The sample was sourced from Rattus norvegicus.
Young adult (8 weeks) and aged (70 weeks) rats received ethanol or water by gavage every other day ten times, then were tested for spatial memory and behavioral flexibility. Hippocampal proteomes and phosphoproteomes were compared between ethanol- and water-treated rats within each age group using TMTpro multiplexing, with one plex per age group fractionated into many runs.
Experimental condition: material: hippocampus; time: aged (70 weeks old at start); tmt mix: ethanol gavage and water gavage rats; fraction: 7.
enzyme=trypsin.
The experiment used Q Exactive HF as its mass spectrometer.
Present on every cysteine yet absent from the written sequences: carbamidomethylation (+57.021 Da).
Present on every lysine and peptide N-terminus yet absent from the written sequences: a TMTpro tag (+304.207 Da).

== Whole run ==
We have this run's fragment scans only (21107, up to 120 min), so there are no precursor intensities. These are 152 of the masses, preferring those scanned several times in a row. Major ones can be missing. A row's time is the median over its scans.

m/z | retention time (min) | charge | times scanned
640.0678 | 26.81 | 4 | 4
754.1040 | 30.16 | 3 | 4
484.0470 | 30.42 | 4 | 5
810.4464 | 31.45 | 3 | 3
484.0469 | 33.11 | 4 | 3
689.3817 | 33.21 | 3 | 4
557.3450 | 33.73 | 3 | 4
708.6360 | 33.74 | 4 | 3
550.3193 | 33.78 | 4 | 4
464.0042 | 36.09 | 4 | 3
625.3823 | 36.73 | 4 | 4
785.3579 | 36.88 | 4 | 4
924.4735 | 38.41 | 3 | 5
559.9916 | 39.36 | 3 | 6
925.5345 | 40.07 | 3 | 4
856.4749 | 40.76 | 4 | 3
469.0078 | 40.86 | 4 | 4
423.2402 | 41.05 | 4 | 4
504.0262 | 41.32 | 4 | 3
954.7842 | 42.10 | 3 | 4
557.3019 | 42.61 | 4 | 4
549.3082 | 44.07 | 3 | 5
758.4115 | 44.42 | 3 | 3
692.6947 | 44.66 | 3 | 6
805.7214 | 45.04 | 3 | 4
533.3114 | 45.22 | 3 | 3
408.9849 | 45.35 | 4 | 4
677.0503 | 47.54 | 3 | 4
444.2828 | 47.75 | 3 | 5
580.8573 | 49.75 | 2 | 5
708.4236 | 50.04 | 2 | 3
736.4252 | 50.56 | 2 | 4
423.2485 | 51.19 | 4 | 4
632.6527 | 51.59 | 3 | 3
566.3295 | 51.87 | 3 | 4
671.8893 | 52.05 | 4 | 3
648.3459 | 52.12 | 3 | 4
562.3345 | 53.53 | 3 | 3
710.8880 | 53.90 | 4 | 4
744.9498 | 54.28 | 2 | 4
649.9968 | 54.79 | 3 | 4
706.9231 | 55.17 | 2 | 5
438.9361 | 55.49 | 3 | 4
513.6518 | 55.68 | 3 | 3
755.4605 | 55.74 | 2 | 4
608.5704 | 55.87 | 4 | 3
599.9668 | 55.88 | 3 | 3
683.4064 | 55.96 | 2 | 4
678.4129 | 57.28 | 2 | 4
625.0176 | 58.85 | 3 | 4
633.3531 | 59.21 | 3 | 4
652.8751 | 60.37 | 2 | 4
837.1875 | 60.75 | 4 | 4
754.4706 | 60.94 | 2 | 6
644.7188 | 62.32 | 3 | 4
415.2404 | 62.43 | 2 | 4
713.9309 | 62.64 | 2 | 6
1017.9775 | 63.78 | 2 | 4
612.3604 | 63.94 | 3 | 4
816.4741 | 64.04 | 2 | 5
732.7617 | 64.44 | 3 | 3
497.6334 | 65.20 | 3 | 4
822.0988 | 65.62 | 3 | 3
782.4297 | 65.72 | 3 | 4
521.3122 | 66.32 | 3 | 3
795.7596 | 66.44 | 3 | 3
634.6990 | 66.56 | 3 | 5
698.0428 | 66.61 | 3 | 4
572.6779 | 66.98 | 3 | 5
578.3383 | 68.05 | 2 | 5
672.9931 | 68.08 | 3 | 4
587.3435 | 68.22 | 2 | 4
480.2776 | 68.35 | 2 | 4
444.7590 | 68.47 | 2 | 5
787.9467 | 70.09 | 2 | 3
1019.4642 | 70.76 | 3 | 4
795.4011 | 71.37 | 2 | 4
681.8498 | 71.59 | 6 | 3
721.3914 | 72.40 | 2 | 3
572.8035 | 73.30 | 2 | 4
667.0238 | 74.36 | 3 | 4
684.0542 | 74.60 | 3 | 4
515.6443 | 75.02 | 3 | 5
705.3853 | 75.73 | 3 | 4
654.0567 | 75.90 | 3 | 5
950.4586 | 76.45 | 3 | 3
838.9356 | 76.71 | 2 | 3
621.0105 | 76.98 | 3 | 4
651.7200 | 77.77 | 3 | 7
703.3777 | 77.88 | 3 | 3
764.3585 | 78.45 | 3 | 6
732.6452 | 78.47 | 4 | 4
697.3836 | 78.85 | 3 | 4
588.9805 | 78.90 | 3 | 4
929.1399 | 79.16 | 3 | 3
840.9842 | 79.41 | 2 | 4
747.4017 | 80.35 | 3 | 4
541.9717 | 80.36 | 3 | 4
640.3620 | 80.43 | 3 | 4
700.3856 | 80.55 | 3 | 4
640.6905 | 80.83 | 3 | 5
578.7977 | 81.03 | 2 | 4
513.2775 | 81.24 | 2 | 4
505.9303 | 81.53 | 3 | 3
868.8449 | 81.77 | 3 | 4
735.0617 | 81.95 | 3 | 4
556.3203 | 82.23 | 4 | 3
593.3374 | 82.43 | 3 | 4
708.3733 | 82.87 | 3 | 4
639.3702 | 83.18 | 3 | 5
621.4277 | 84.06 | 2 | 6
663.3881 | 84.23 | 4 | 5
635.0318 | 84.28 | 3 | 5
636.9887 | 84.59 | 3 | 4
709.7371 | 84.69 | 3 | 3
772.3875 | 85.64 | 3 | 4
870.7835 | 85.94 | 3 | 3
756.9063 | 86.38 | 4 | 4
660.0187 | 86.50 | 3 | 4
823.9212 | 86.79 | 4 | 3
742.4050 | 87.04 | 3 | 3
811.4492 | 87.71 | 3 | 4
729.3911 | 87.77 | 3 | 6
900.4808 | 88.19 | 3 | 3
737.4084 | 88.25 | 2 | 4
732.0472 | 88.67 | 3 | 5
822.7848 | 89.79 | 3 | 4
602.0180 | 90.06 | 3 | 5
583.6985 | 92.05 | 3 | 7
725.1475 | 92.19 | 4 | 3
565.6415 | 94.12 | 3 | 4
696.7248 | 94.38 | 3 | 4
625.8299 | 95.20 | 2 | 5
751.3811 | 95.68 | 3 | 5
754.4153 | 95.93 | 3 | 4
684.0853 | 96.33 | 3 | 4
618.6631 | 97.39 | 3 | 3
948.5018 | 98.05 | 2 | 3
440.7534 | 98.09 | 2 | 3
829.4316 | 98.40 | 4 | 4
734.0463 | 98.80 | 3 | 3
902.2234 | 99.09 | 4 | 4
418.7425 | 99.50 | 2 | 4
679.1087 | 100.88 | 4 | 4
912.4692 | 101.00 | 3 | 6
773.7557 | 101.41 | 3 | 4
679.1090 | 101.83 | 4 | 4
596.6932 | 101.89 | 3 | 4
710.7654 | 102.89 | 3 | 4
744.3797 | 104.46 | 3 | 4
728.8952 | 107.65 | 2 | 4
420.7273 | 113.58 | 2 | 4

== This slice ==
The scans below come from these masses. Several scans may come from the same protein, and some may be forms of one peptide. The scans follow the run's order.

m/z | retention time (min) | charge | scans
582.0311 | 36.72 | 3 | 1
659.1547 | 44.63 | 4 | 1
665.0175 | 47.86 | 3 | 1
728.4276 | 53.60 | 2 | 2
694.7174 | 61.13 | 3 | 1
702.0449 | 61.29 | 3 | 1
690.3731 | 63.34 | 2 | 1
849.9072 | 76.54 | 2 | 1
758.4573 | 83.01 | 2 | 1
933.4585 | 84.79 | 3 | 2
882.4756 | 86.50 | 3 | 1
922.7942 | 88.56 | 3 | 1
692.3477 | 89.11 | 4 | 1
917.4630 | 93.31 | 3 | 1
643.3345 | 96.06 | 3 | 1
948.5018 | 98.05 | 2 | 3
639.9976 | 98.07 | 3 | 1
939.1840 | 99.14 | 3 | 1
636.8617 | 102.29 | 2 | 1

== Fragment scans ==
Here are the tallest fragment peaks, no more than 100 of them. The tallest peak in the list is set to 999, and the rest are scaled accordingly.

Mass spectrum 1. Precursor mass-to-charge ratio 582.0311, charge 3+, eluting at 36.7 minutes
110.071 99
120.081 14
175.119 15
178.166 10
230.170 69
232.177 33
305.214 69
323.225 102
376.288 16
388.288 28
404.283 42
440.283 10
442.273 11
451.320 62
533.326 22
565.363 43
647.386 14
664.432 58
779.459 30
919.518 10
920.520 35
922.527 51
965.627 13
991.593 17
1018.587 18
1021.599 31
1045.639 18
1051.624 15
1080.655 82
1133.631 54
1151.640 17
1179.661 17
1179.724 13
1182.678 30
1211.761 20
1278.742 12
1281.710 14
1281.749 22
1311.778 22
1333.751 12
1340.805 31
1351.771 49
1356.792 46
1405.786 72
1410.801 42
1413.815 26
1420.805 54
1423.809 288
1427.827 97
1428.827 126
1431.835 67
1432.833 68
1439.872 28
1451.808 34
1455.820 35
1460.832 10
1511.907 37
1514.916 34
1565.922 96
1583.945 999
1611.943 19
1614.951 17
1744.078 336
Peptide candidates:
* VEKDVNK: fairly confident, 90%
From: FUN14 domain-containing protein 1 (Fundc1, Q5BJS4)
Assigned peaks:
305.214 → whole tag
376.288 → a1
404.283 → b1
451.320 → y1
533.326 → b2
565.363 → y2
647.386 → b6^2
664.432 → y3
779.459 → y4
965.627 → b3
1080.655 → b4
1179.724 → b5
1211.761 → y5
1340.805 → y6
1744.078 → precursor

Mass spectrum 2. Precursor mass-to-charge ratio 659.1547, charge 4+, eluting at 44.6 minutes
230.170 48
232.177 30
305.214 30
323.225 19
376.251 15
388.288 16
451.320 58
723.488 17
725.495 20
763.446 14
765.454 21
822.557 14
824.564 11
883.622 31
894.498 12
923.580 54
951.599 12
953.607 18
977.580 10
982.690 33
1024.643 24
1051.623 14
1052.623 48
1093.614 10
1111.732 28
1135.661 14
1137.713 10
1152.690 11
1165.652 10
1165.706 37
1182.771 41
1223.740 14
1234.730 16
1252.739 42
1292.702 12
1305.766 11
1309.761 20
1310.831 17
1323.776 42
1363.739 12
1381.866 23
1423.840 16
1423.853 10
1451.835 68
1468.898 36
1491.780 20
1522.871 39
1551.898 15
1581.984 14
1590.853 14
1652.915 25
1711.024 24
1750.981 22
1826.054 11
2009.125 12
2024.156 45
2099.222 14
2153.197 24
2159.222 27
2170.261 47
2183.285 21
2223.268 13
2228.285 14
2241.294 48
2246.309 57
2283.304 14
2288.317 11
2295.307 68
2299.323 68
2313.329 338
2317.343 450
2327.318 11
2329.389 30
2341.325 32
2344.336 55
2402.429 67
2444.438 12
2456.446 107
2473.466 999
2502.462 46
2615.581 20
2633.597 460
Peptide candidates:
* AKDELSAQAEVKK: confident, 99%
From: Spectrin beta chain, non-erythrocytic 2 (Sptbn2, Q9QWN8)
Assigned peaks:
305.214 → whole tag
376.251 → b1
451.320 → y1
883.622 → y2
923.580 → b3
982.690 → y3
1052.623 → b4
1111.732 → y4
1137.713 → a5
1165.706 → b5
1182.771 → y5
1234.730 → b6-18
1252.739 → b6
1305.766 → b7-18
1310.831 → y6
1323.776 → b7
1381.866 → y7
1423.840 → a8
1451.835 → b8
1468.898 → y8
1522.871 → b9
1581.984 → y9
1711.024 → y10
1750.981 → b11
1826.054 → y11
2183.285 → b12
2633.597 → precursor

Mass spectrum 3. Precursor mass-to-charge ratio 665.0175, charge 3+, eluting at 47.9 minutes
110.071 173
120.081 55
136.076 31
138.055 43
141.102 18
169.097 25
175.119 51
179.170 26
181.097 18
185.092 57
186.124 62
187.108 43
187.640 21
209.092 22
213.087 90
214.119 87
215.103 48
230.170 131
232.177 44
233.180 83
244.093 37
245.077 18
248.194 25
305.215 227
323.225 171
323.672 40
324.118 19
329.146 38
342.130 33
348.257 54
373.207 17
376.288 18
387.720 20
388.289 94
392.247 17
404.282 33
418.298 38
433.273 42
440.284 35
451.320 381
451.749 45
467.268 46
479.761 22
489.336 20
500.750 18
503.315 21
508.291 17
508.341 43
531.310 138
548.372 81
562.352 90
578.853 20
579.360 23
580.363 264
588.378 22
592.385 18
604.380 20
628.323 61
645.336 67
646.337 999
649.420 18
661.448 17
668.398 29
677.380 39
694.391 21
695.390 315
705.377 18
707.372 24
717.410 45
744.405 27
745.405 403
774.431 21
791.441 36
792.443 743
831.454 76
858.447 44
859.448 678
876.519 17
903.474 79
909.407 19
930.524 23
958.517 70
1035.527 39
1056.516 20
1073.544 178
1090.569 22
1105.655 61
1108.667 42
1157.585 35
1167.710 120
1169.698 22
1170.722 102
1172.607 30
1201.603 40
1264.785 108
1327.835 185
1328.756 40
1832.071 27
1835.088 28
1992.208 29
Peptide candidates:
* PEDVNVDQPDEK: confident, 99%
From: Spectrin beta chain, non-erythrocytic 2 (Sptbn2, Q9QWN8)
Assigned peaks:
185.092 → PD-28 internal
186.124 → VN-28 internal
187.108 → DV-28 internal
213.087 → PD internal
214.119 → VN internal
215.103 → DV internal
244.093 → DQ internal
245.077 → ED internal
305.215 → whole tag
324.118 → PDE-18 internal
329.146 → DVN internal
342.130 → PDE internal
387.720 → y4-18^2
451.320 → y1
451.749 → y5-18^2
503.315 → a2
531.310 → b2
562.352 → y2-18
580.363 → y2
628.323 → b3-18
646.337 → b3
677.380 → y3-18
695.390 → y3
717.410 → a4
745.405 → b4
774.431 → y4-18
792.443 → y4
831.454 → a5
859.448 → b5
903.474 → y5-17
930.524 → a6
958.517 → b6
1035.527 → y6
1056.516 → b7-17
1073.544 → b7
1201.603 → b8

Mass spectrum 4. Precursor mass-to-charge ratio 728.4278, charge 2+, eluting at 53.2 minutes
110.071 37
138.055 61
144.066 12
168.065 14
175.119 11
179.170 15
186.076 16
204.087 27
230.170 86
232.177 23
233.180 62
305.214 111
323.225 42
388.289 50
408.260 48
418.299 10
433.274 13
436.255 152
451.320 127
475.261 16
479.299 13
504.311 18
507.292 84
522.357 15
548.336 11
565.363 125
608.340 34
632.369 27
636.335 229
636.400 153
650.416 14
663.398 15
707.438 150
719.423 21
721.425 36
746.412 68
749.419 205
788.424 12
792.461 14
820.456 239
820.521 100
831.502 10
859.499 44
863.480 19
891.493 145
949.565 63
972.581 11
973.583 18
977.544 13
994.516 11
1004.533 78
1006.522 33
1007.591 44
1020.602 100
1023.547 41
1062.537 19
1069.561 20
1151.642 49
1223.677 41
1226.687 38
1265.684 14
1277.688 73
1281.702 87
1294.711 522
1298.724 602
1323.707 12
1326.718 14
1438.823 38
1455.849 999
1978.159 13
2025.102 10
Peptide candidates:
* MAELAANK: confident, 99%
From: Spectrin beta chain, non-erythrocytic 2 (Sptbn2, Q9QWN8)
Assigned peaks:
305.214 → whole tag
408.260 → a1
436.255 → b1
451.320 → y1
479.299 → a2
507.292 → b2
548.336 → y2-17
565.363 → y2
608.340 → a3
636.335 → b3
636.400 → y3
707.438 → y4
719.423 → precursor-18^2
721.425 → a4
749.419 → b4
792.461 → a5
820.456 → b5
820.521 → y5
891.493 → b6
949.565 → y6
1020.602 → y7
1455.849 → precursor

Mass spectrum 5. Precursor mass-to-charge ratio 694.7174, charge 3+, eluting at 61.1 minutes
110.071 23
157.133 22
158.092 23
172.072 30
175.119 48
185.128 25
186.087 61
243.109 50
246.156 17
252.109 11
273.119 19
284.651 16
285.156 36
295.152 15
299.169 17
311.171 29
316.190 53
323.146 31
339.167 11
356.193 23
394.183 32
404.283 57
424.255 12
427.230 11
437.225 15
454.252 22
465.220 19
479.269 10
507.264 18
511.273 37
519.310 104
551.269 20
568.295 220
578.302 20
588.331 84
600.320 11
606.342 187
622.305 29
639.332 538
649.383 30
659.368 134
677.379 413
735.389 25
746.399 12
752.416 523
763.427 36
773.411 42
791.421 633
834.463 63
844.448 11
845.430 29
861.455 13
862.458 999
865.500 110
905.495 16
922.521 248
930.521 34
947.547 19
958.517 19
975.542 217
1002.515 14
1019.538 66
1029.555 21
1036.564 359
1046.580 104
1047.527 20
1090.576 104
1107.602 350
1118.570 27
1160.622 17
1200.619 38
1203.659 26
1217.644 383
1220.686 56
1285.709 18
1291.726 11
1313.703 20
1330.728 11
Peptide candidates:
* VDSANALANGLIAGGHAAR: confident, 99%
From: Spectrin beta chain, non-erythrocytic 2 (Sptbn2, Q9QWN8)
Assigned peaks:
110.071 → H immonium
157.133 → AL-28 internal
158.092 → y1-17
172.072 → NG internal
175.119 → y1
185.128 → AL internal
186.087 → AN internal
243.109 → ANG internal
246.156 → y2
252.109 → GGH internal
273.119 → SAN internal
284.651 → y6^2
285.156 → NGL internal
299.169 → NAL internal
323.146 → AGGH internal
356.193 → LANG internal
404.283 → b1
437.225 → y4-17
454.252 → y4
511.273 → y5
519.310 → b2
551.269 → y6-17
568.295 → y6
588.331 → b3-18
606.342 → b3
622.305 → y7-17
639.332 → y7
649.383 → a4
659.368 → b4-18
677.379 → b4
735.389 → y8-17
752.416 → y8
763.427 → a5
773.411 → b5-18
791.421 → b5
834.463 → a6
844.448 → b6-18
845.430 → b6-17
862.458 → b6
865.500 → y9
905.495 → y10-17
922.521 → y10
947.547 → a7
958.517 → b7-17
975.542 → b7
1019.538 → y11-17
1029.555 → b8-17
1036.564 → y11
1046.580 → b8
1090.576 → y12-17
1107.602 → y12
1160.622 → b9
1200.619 → b10-17
1203.659 → y13-17
1217.644 → b10
1220.686 → y13
1291.726 → y14
1313.703 → b11-17
1330.728 → b11

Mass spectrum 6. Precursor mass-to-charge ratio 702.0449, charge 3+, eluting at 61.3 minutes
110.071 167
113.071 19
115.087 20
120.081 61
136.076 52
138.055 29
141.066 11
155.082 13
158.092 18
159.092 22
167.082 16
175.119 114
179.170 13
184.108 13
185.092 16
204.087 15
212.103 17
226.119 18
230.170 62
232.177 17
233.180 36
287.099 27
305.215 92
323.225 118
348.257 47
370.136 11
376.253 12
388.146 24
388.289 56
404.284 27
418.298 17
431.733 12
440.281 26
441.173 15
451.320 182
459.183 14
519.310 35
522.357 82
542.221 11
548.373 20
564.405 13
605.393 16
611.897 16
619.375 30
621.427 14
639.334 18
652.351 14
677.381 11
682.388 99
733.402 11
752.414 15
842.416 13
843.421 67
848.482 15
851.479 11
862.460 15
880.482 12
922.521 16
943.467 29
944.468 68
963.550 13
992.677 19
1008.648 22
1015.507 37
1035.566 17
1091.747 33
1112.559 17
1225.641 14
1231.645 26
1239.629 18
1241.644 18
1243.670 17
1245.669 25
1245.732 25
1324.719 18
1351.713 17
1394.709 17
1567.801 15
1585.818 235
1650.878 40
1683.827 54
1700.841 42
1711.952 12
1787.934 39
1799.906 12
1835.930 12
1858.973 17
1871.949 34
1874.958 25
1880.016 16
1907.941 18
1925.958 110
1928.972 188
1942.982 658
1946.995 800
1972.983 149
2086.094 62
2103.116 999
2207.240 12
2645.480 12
Peptide candidates: unassigned

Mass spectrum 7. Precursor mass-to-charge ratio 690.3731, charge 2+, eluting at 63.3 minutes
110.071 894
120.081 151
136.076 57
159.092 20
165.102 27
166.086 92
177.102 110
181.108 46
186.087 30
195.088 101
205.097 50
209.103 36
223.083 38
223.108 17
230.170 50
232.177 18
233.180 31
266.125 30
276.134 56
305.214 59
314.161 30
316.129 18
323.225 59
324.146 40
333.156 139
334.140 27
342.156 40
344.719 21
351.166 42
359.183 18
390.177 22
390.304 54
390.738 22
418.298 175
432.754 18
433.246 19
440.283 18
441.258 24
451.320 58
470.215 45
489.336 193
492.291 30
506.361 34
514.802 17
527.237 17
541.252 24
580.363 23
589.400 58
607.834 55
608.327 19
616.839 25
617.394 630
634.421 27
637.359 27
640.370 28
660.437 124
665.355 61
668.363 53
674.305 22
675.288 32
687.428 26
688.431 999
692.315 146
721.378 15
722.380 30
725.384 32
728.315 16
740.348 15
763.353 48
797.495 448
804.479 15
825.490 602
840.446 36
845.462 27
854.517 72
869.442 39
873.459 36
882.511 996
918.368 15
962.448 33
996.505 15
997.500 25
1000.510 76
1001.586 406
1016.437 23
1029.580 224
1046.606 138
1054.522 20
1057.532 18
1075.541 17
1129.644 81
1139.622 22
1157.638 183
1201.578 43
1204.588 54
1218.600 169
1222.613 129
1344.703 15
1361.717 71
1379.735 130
Peptide candidates:
* LAQAHGFQGF: confident, 99%
From: Spectrin beta chain, non-erythrocytic 2 (Sptbn2, Q9QWN8)
Assigned peaks:
110.071 → H immonium
120.081 → F immonium
166.086 → y1
181.108 → AH-28 internal
186.087 → QG internal
195.088 → HG internal
205.097 → y2-18
209.103 → AH internal
223.108 → y2
266.125 → AHG internal
276.134 → FQ internal
305.214 → whole tag
333.156 → y3-18
334.140 → y3-17
342.156 → HGF internal
351.166 → y3
390.177 → GFQG internal
390.304 → a1
418.298 → b1
432.754 → b6-18^2
433.246 → b6-17^2
470.215 → HGFQ internal
489.336 → b2
589.400 → a3
607.834 → b9^2
617.394 → b3
660.437 → a4
675.288 → y6-17
688.431 → b4
692.315 → y6
763.353 → y7
797.495 → a5
825.490 → b5
854.517 → a6
882.511 → b6
962.448 → y9
1001.586 → a7
1029.580 → b7
1129.644 → a8
1139.622 → b8-18
1157.638 → b8
1379.735 → precursor

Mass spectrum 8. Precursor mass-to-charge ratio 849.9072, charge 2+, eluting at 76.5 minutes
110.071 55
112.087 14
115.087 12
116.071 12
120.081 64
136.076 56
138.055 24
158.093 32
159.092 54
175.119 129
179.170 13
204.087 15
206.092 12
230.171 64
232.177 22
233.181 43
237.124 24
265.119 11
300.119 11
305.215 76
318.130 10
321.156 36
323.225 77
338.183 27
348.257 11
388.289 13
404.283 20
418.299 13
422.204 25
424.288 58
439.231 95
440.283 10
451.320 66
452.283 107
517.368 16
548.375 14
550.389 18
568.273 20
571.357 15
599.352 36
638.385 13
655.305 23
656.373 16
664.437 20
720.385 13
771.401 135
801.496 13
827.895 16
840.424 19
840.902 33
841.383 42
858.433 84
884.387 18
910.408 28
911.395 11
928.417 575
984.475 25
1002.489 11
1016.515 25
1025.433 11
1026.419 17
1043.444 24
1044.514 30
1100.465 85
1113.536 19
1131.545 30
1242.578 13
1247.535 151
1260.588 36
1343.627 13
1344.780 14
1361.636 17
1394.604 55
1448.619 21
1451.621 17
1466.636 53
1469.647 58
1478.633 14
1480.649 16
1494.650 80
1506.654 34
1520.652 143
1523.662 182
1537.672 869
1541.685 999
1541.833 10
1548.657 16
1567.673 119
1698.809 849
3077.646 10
Peptide candidates:
* FFGN(+0.98)SWSETYR: confident, 99%
From: Aflatoxin B1 aldehyde reductase member 2 (Akr7a2, Q8CG45)
Assigned peaks:
112.087 → R-17 immonium
120.081 → F immonium
136.076 → Y immonium
158.093 → y1-17
159.092 → W immonium
175.119 → y1
300.119 → SET-18 internal
305.215 → whole tag
318.130 → SET internal
321.156 → y2-17
338.183 → y2
422.204 → y3-17
424.288 → a1
439.231 → y3
452.283 → b1
568.273 → y4
571.357 → a2
599.352 → b2
655.305 → y5
656.373 → b3
771.401 → b4
840.424 → b5-18
840.902 → precursor-18^2
841.383 → y6
858.433 → b5
910.408 → y7-18
911.395 → y7-17
928.417 → y7
1016.515 → a6
1025.433 → y8-18
1026.419 → y8-17
1043.444 → y8
1044.514 → b6
1100.465 → y9
1113.536 → b7-18
1131.545 → b7
1242.578 → b8-18
1247.535 → y10
1260.588 → b8
1343.627 → b9-18
1361.636 → b9
1698.809 → precursor

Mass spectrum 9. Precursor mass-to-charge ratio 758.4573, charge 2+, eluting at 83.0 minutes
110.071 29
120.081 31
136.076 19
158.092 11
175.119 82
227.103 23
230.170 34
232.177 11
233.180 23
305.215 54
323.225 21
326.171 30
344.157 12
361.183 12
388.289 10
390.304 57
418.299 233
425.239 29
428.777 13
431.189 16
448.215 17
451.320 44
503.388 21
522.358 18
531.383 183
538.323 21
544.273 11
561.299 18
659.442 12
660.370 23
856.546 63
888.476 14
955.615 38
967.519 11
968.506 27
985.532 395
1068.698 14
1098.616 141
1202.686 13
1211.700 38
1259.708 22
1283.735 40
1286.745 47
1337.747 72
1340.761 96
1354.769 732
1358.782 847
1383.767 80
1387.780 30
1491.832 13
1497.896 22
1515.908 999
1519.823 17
Peptide candidates:
* LIPEVVLSGER: confident, 99%
From: Integrin alpha-7 (Itga7, Q63258)
Assigned peaks:
158.092 → y1-17
175.119 → y1
305.215 → whole tag
326.171 → PEV internal
344.157 → y3-17
361.183 → y3
390.304 → a1
418.299 → b1
425.239 → PEVV internal
431.189 → y4-17
448.215 → y4
503.388 → a2
531.383 → b2
538.323 → PEVVL internal
544.273 → y5-17
561.299 → y5
660.370 → y6
856.546 → b5
888.476 → y8
955.615 → b6
967.519 → y9-18
968.506 → y9-17
985.532 → y9
1068.698 → b7
1098.616 → y10
1515.908 → precursor

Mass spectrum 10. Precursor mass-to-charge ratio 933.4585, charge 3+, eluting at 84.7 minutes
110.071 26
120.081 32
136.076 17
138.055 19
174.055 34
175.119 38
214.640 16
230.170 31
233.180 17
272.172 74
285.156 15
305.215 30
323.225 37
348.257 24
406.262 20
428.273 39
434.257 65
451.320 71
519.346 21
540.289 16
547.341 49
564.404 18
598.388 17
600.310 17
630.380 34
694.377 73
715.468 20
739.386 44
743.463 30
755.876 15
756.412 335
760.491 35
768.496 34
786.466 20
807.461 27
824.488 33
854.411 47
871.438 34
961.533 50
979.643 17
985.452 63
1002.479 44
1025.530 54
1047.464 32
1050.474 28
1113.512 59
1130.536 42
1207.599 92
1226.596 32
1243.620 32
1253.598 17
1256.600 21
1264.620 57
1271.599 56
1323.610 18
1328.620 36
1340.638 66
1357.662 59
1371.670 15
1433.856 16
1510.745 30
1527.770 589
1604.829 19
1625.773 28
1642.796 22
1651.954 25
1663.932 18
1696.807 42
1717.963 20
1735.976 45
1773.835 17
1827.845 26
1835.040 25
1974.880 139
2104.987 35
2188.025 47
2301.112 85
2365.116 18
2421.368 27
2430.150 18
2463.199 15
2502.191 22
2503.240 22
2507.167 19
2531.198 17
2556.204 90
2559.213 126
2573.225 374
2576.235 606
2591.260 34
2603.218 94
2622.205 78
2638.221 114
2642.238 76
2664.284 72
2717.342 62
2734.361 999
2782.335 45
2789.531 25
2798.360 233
Peptide candidates:
* ELM(+15.99)LW(+31.99)MDGINLQMDAQERPR: fairly confident, 90%
From: Spectrin beta chain, non-erythrocytic 2 (Sptbn2, Q9QWN8)
Assigned peaks:
175.119 → y1
214.640 → y3^2
272.172 → y2
285.156 → GIN internal
305.215 → whole tag
406.262 → a1
428.273 → y3
434.257 → b1
519.346 → a2
540.289 → y4-17
547.341 → b2
630.380 → b3-64
694.377 → b3
739.386 → y6-17
743.463 → b4-64
755.876 → y13-17^2
756.412 → y6
807.461 → b4
854.411 → y7-17
871.438 → y7
961.533 → b5-64
985.452 → y8-17
1002.479 → y8
1025.530 → b5
1113.512 → y9-17
1130.536 → y9
1207.599 → b7-64
1226.596 → y10-17
1243.620 → y10
1253.598 → b7-18
1264.620 → b8-64
1271.599 → b7
1328.620 → b8
1340.638 → y11-17
1357.662 → y11
1510.745 → y13-17
1527.770 → y13
1604.829 → b11-64
1625.773 → y14-17
1642.796 → y14
1773.835 → y15
1974.880 → y16-17
2104.987 → y17
2188.025 → y18-64
2301.112 → y19-64
2365.116 → y19
2463.199 → b18-64
2798.360 → precursor

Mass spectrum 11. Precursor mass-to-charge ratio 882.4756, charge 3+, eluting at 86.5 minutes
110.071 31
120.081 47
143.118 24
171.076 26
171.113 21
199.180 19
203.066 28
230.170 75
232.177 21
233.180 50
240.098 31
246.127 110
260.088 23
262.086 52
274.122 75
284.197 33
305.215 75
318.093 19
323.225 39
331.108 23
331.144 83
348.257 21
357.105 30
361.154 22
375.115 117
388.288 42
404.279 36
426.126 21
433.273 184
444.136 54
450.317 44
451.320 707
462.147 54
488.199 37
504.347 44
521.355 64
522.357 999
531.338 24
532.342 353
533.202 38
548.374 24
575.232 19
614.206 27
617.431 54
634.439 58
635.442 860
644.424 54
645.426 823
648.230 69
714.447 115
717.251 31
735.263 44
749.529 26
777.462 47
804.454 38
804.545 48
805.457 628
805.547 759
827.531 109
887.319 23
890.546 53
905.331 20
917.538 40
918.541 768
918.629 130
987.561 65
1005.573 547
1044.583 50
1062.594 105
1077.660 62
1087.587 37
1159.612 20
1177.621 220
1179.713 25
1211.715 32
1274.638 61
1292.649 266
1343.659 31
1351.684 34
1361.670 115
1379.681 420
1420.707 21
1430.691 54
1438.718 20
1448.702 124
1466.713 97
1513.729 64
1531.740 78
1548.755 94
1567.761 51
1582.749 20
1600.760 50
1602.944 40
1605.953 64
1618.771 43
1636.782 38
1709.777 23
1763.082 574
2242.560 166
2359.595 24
Peptide candidates:
* QVICLSGDDSSTCIGILAK: confident, 99%
From: Enhancer of mRNA-decapping protein 4 (Edc4, Q3ZAV8)
Assigned peaks:
143.118 → IG-28 internal
171.113 → IG internal
203.066 → DS internal
246.127 → IC-28 internal
260.088 → SGD internal
262.086 → TC internal
274.122 → IC internal
284.197 → IGI internal
305.215 → whole tag
318.093 → DDS internal
331.144 → CIG internal
361.154 → CLS internal
375.115 → SGDD internal
433.273 → b1
451.320 → y1
504.347 → a2
522.357 → y2
532.342 → b2
617.431 → a3
635.442 → y3
645.426 → b3
777.462 → a4
805.457 → b4
805.547 → y5
890.546 → a5
918.541 → b5
918.629 → y6
987.561 → b6-18
1005.573 → b6
1044.583 → b7-18
1062.594 → b7
1159.612 → b8-18
1177.621 → b8
1179.713 → y8
1274.638 → b9-18
1292.649 → b9
1351.684 → a10
1361.670 → b10-18
1379.681 → b10
1438.718 → a11
1448.702 → b11-18
1466.713 → b11
1567.761 → b12
1709.777 → b13-18

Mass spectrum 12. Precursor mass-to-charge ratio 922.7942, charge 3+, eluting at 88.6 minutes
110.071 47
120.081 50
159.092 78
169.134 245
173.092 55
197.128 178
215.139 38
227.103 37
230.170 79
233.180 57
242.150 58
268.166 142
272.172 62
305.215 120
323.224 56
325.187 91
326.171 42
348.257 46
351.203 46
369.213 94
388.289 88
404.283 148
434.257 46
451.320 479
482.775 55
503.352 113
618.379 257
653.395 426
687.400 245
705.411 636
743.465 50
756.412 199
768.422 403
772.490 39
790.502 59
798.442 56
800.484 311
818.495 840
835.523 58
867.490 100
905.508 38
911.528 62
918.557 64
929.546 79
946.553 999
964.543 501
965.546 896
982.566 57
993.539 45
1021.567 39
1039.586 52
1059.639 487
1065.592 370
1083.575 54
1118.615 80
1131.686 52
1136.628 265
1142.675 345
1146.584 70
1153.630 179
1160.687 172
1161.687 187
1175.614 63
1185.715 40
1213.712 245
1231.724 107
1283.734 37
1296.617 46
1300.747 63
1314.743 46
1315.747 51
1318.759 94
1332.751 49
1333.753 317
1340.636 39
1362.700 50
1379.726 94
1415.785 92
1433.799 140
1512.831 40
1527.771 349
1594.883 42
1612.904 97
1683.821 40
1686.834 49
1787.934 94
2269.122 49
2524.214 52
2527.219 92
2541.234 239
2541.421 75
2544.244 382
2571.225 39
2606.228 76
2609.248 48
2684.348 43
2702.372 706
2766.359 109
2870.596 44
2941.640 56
Compared with scan 10, the neutral mass is about 31.99 Da lighter. Recurring here: that scan's b1, y2, y6 and y13. Shifted by that mass: scan 10's b5 to 993.539, b8 to 1296.617.
Peptide candidates:
* ELM(+15.99)LWMDGINLQMDAQERPR: fairly confident, 85%
From: Spectrin beta chain, non-erythrocytic 2 (Sptbn2, Q9QWN8)
Assigned peaks:
159.092 → W immonium
272.172 → y2
305.215 → whole tag
434.257 → b1
743.465 → b4-64
756.412 → y6
929.546 → b5-64
965.546 → a5
993.539 → b5
1175.614 → b7-64
1296.617 → b8
1340.636 → y11-17
1527.771 → y13
2269.122 → y19-64
2766.359 → precursor

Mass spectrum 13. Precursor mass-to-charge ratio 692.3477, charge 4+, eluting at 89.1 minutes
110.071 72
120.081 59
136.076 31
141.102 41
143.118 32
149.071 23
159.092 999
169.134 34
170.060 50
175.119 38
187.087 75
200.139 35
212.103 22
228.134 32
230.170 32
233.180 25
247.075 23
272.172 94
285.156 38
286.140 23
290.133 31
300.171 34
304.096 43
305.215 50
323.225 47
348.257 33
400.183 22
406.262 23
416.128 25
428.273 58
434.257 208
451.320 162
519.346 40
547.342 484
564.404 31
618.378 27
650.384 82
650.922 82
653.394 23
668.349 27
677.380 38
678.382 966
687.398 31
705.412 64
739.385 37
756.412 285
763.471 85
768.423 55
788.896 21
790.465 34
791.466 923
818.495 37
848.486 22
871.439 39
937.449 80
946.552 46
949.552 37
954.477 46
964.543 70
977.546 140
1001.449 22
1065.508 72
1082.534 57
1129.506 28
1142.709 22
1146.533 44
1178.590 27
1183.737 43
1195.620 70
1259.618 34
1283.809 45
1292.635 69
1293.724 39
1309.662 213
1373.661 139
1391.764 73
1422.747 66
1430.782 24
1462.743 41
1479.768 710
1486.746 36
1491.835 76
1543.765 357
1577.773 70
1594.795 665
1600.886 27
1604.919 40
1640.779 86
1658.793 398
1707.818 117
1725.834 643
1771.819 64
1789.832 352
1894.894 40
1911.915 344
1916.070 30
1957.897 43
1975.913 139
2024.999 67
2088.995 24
Same neutral mass as scan 12, at another charge. A modification may sit on another residue here, which would move the fragments between the two sites. Shared peaks include that scan's b1, y2 and y6.
Peptide candidates:
* ELMLWMDGINLQM(+15.99)DAQERPR: confident, 99%
From: Spectrin beta chain, non-erythrocytic 2 (Sptbn2, Q9QWN8)
Assigned peaks:
159.092 → W immonium
175.119 → y1
200.139 → IN-28 internal
228.134 → IN internal
247.075 → MD internal
272.172 → y2
285.156 → GIN internal
286.140 → DGI internal
300.171 → LW internal
304.096 → MDG internal
305.215 → whole tag
400.183 → DGIN internal
406.262 → a1
428.273 → y3
434.257 → b1
519.346 → a2
547.342 → b2
650.384 → a3
668.349 → y5-17
678.382 → b3
739.385 → y6-17
756.412 → y6
763.471 → a4
791.466 → b4
871.439 → y7
949.552 → a5
954.477 → y8-64
977.546 → b5
1001.449 → y8-17
1082.534 → y9-64
1129.506 → y9-17
1146.533 → y9
1195.620 → y10-64
1259.618 → y10
1309.662 → y11-64
1373.661 → y11
1422.747 → y12-64
1479.768 → y13-64
1486.746 → y12
1543.765 → y13
1594.795 → y14-64
1640.779 → y14-18
1658.793 → y14
1725.834 → y15-64
1771.819 → y15-18
1789.832 → y15
1911.915 → y16-64
1957.897 → y16-18
1975.913 → y16
2024.999 → y17-64
2088.995 → y17

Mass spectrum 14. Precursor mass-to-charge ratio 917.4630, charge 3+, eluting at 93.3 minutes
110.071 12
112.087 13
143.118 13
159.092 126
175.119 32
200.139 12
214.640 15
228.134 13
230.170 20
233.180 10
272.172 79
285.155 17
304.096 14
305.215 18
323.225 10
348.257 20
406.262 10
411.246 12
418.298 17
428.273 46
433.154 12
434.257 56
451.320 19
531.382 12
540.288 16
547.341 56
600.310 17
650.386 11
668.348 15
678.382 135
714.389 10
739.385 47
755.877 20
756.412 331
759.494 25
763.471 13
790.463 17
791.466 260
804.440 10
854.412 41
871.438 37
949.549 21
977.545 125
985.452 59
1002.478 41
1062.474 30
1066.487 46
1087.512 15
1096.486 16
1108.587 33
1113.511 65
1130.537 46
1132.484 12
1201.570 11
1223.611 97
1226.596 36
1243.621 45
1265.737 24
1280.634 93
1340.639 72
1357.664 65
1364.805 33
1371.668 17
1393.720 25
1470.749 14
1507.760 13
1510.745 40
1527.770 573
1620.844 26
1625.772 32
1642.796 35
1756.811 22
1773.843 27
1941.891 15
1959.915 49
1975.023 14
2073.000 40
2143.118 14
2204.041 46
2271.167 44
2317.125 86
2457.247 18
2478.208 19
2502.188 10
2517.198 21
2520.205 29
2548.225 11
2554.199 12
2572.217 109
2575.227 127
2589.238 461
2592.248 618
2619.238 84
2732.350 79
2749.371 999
Relative to scan 12, the neutral mass is about 15.99 Da lighter. The peaks in common include that scan's b1, y2, y6 and y13. Shifted by that mass: scan 12's b5 to 977.545, b8 to 1280.634.
Peptide candidates:
* ELMLWMDGINLQMDAQERPR: confident, 99%
From: Spectrin beta chain, non-erythrocytic 2 (Sptbn2, Q9QWN8)
Assigned peaks:
112.087 → R-17 immonium
159.092 → W immonium
175.119 → y1
200.139 → IN-28 internal
214.640 → y3^2
228.134 → IN internal
272.172 → y2
285.155 → GIN internal
304.096 → MDG internal
305.215 → whole tag
406.262 → a1
411.246 → y3-17
428.273 → y3
433.154 → WMD internal
434.257 → b1
540.288 → y4-17
547.341 → b2
650.386 → a3
668.348 → y5-17
678.382 → b3
739.385 → y6-17
755.877 → y13-17^2
756.412 → y6
763.471 → a4
791.466 → b4
854.412 → y7-17
871.438 → y7
949.549 → a5
977.545 → b5
985.452 → y8-17
1002.478 → y8
1108.587 → b6
1113.511 → y9-17
1130.537 → y9
1223.611 → b7
1226.596 → y10-17
1243.621 → y10
1280.634 → b8
1340.639 → y11-17
1357.664 → y11
1393.720 → b9
1470.749 → y12
1507.760 → b10
1510.745 → y13-17
1527.770 → y13
1620.844 → b11
1625.772 → y14-17
1642.796 → y14
1756.811 → y15-17
1773.843 → y15
1941.891 → y16-18
1959.915 → y16
2073.000 → y17
2204.041 → y18
2317.125 → y19

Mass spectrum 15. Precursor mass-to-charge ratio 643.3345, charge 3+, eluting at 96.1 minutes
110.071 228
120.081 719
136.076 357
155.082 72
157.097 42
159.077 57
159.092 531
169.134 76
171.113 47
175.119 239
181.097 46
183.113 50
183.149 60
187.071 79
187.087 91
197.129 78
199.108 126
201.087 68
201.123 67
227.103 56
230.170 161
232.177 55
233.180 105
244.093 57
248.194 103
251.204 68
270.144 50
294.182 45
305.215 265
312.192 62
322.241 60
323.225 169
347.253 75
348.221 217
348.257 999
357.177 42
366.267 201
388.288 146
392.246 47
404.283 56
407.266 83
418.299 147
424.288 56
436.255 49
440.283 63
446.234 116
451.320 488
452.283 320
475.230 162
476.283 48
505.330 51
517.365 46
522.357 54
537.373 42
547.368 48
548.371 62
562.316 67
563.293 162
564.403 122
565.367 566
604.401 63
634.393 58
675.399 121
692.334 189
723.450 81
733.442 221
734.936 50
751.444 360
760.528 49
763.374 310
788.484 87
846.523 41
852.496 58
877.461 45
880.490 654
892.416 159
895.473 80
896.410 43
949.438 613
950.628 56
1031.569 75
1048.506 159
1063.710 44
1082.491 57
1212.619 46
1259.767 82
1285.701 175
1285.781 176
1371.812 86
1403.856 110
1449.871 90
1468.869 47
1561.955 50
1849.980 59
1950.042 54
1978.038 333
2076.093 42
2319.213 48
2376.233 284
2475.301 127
Peptide candidates:
* FLWEVGEAEAW(+31.99)VR: fairly confident, 85%
From: Spectrin beta chain, non-erythrocytic 2 (Sptbn2, Q9QWN8)
Assigned peaks:
120.081 → F immonium
159.092 → W immonium
175.119 → y1
305.215 → whole tag
357.177 → VGEA internal
424.288 → a1
452.283 → b1
537.373 → a2
563.293 → y4
565.367 → b2
692.334 → y5
723.450 → a3
733.442 → b3-18
751.444 → b3
763.374 → y6
852.496 → a4
880.490 → b4
892.416 → y7
949.438 → y8
1048.506 → y9

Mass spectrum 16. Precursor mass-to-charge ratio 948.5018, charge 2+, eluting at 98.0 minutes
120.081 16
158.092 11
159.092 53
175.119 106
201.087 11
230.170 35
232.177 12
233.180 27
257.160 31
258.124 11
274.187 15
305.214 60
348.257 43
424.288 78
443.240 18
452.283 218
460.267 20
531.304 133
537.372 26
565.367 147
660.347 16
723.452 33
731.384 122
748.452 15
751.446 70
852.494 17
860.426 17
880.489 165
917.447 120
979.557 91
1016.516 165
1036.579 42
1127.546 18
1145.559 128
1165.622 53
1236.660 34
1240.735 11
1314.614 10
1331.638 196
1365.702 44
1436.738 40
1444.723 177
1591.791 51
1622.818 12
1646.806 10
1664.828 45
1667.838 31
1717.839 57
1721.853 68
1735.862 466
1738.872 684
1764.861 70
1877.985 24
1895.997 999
Relative to scan 15, the neutral mass is about 31.99 Da lighter. The peaks in common include scan 15's b1, b2, b3, b4 and y1. Moved by the same mass: scan 15's y4 to 531.304, y5 to 660.347, y6 to 731.384, y7 to 860.426, y8 to 917.447.
Peptide candidates:
* FLWEVGEAEAWVR: confident, 99%
From: Spectrin beta chain, non-erythrocytic 2 (Sptbn2, Q9QWN8)
Assigned peaks:
120.081 → F immonium
158.092 → y1-17
159.092 → W immonium
175.119 → y1
201.087 → EA internal
257.160 → y2-17
258.124 → AW internal
274.187 → y2
305.214 → whole tag
424.288 → a1
443.240 → y3-17
452.283 → b1
460.267 → y3
531.304 → y4
537.372 → a2
565.367 → b2
660.347 → y5
723.452 → a3
731.384 → y6
751.446 → b3
852.494 → a4
860.426 → y7
880.489 → b4
917.447 → y8
979.557 → b5
1016.516 → y9
1036.579 → b6
1127.546 → y10-18
1145.559 → y10
1165.622 → b7
1236.660 → b8
1314.614 → y11-17
1331.638 → y11
1365.702 → b9
1436.738 → b10
1444.723 → y12
1622.818 → b11
1895.997 → precursor

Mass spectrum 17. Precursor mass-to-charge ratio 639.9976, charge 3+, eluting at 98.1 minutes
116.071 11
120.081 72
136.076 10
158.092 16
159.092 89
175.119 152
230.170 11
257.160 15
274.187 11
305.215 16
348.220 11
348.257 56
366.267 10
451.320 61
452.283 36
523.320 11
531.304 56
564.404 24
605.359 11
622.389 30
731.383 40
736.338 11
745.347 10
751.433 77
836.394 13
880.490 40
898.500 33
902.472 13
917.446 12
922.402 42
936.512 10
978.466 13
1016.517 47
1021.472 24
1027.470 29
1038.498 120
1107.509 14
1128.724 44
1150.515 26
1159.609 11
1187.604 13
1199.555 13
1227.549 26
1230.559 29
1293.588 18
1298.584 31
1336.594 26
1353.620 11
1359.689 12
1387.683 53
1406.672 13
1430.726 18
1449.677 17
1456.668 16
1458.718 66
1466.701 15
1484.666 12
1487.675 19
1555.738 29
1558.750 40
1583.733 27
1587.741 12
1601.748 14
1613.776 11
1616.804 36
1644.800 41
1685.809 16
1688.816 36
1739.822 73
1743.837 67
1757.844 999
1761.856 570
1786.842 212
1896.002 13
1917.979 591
Against scan 16, the neutral mass is about 21.98 Da heavier. The peaks in common include that scan's b1, y1, y2, y4, y6, y8 and y9. Shifted by that mass: that scan's b4 to 902.472, b7 to 1187.604, b9 to 1387.683, b10 to 1458.718, b11 to 1644.800.
Peptide candidates:
* FLWEVGEAEAWVR + a sodium ion in place of a proton (+21.982 Da) (site open): fairly confident, 90%
From: Spectrin beta chain, non-erythrocytic 2 (Sptbn2, Q9QWN8)
Assigned peaks:
120.081 → F immonium
158.092 → y1-17
159.092 → W immonium
175.119 → y1
257.160 → y2-17
274.187 → y2
305.215 → whole tag
452.283 → b1
531.304 → y4
731.383 → y6
902.472 → b4
917.446 → y8
1016.517 → y9
1150.515 → y10-17
1159.609 → a7
1187.604 → b7
1336.594 → y11-17
1353.620 → y11
1359.689 → a9
1387.683 → b9
1430.726 → a10
1449.677 → y12-17
1458.718 → b10
1466.701 → y12
1616.804 → a11
1644.800 → b11
1917.979 → precursor

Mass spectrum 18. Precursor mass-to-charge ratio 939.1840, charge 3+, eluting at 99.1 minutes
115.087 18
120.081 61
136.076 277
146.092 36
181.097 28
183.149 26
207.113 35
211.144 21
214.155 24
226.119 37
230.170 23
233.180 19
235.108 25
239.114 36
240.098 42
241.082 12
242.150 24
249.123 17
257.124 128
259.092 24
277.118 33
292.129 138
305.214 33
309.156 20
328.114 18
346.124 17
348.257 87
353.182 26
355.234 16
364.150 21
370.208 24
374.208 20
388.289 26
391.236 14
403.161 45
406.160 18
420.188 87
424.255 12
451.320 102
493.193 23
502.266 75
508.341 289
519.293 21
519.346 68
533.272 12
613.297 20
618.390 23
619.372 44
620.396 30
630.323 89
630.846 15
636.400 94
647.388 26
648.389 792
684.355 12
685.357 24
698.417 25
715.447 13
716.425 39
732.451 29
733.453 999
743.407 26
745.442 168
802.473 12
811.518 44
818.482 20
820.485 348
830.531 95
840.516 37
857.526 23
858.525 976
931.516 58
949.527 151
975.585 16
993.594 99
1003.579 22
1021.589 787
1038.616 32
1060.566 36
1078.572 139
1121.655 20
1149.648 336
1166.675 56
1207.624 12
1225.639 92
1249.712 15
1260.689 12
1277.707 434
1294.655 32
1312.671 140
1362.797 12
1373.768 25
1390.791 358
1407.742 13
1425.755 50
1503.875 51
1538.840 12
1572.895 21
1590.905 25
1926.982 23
Peptide candidates:
* TLEPLYQQLLSFEESPQGK: confident, 99%
From: Regulating synaptic membrane exocytosis protein 2 (Rims2, Q9JIS1)
Assigned peaks:
120.081 → F immonium
136.076 → Y immonium
183.149 → PL-28 internal
207.113 → SF-28 internal
211.144 → PL internal
214.155 → QL-28 internal
226.119 → PQ internal
235.108 → SF internal
241.082 → EE-18 internal
242.150 → QL internal
249.123 → FE-28 internal
257.124 → QQ internal
259.092 → EE internal
277.118 → FE internal
292.129 → YQ internal
305.214 → whole tag
328.114 → EES-18 internal
346.124 → EES internal
355.234 → QLL internal
364.150 → SFE internal
370.208 → QQL internal
374.208 → PLY internal
406.160 → FEE internal
420.188 → YQQ internal
451.320 → y1
493.193 → SFEE internal
502.266 → PLYQ internal
508.341 → y2
519.346 → b2
533.272 → LYQQ internal
618.390 → y3-18
619.372 → y3-17
620.396 → a3
630.323 → PLYQQ internal
636.400 → y3
648.389 → b3
715.447 → y4-18
716.425 → y4-17
733.453 → y4
743.407 → PLYQQL internal
745.442 → b4
802.473 → y5-18
820.485 → y5
830.531 → a5
840.516 → b5-18
858.525 → b5
931.516 → y6-18
949.527 → y6
993.594 → a6
1003.579 → b6-18
1021.589 → b6
1060.566 → y7-18
1078.572 → y7
1121.655 → a7
1149.648 → b7
1207.624 → y8-18
1225.639 → y8
1249.712 → a8
1260.689 → b8-17
1277.707 → b8
1294.655 → y9-18
1312.671 → y9
1362.797 → a9
1373.768 → b9-17
1390.791 → b9
1407.742 → y10-18
1425.755 → y10
1503.875 → b10
1538.840 → y11
1572.895 → b11-18
1590.905 → b11

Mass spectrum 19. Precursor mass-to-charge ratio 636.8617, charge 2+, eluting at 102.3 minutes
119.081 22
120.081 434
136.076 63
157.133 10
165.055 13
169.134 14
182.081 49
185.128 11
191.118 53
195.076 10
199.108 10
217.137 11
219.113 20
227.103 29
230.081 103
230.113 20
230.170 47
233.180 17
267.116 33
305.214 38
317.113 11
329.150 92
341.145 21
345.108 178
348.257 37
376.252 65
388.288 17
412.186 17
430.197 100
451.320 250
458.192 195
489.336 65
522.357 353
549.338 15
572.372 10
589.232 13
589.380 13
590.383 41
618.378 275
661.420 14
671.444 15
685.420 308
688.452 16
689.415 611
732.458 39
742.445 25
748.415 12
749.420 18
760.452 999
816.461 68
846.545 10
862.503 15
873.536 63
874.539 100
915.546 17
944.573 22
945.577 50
Peptide candidates:
* ALEAALAFY: confident, 99%
From: Spectrin beta chain, non-erythrocytic 2 (Sptbn2, Q9QWN8)
Assigned peaks:
120.081 → F immonium
136.076 → Y immonium
157.133 → AL-28 internal
182.081 → y1
185.128 → AL internal
191.118 → AF-28 internal
219.113 → AF internal
305.214 → whole tag
329.150 → y2
348.257 → a1
376.252 → b1
489.336 → b2
590.383 → a3
618.378 → b3
661.420 → a4
689.415 → b4
732.458 → a5
742.445 → b5-18
760.452 → b5
873.536 → b6
944.573 → b7

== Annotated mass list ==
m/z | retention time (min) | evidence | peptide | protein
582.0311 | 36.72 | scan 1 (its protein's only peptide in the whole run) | VEKDVNK | Fundc1 (rests on one peptide)
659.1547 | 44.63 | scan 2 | AKDELSAQAEVKK | Sptbn2
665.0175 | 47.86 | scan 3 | PEDVNVDQPDEK | Sptbn2
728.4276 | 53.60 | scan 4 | MAELAANK | Sptbn2
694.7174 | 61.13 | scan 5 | VDSANALANGLIAGGHAAR | Sptbn2
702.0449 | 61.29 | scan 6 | unknown | -
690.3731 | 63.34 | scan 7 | LAQAHGFQGF | Sptbn2
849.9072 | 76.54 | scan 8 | FFGN(+0.98)SWSETYR | Akr7a2
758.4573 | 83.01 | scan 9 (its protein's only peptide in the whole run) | LIPEVVLSGER | Itga7 (rests on one peptide)
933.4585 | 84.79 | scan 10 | ELM(+15.99)LW(+31.99)MDGINLQMDAQERPR | Sptbn2
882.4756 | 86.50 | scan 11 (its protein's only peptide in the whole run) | QVICLSGDDSSTCIGILAK | Edc4 (rests on one peptide)
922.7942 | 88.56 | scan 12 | ELM(+15.99)LWMDGINLQMDAQERPR | Sptbn2
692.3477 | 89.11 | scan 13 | ELMLWMDGINLQM(+15.99)DAQERPR | Sptbn2
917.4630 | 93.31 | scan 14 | ELMLWMDGINLQMDAQERPR | Sptbn2
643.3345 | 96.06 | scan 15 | FLWEVGEAEAW(+31.99)VR | Sptbn2
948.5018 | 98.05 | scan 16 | FLWEVGEAEAWVR | Sptbn2
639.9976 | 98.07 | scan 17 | FLWEVGEAEAWVR, carrying a sodium ion in place of a proton (+21.982 Da) at an undetermined site | Sptbn2
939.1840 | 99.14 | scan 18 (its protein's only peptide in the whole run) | TLEPLYQQLLSFEESPQGK | Rims2 (rests on one peptide)
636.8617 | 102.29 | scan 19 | ALEAALAFY | Sptbn2

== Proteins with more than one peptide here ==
- Scans 2, 3, 4, 5, 7, 10, 12, 13, 14, 15, 16, 17 and 19: 8 peptides of Spectrin beta chain, non-erythrocytic 2 (Sptbn2, Q9QWN8). These scans cover residues 256-267, 646-658, 847-855, 1168-1177, 1323-1330, 1617-1629, 1751-1769 and 1918-1937 of its 2388 residues.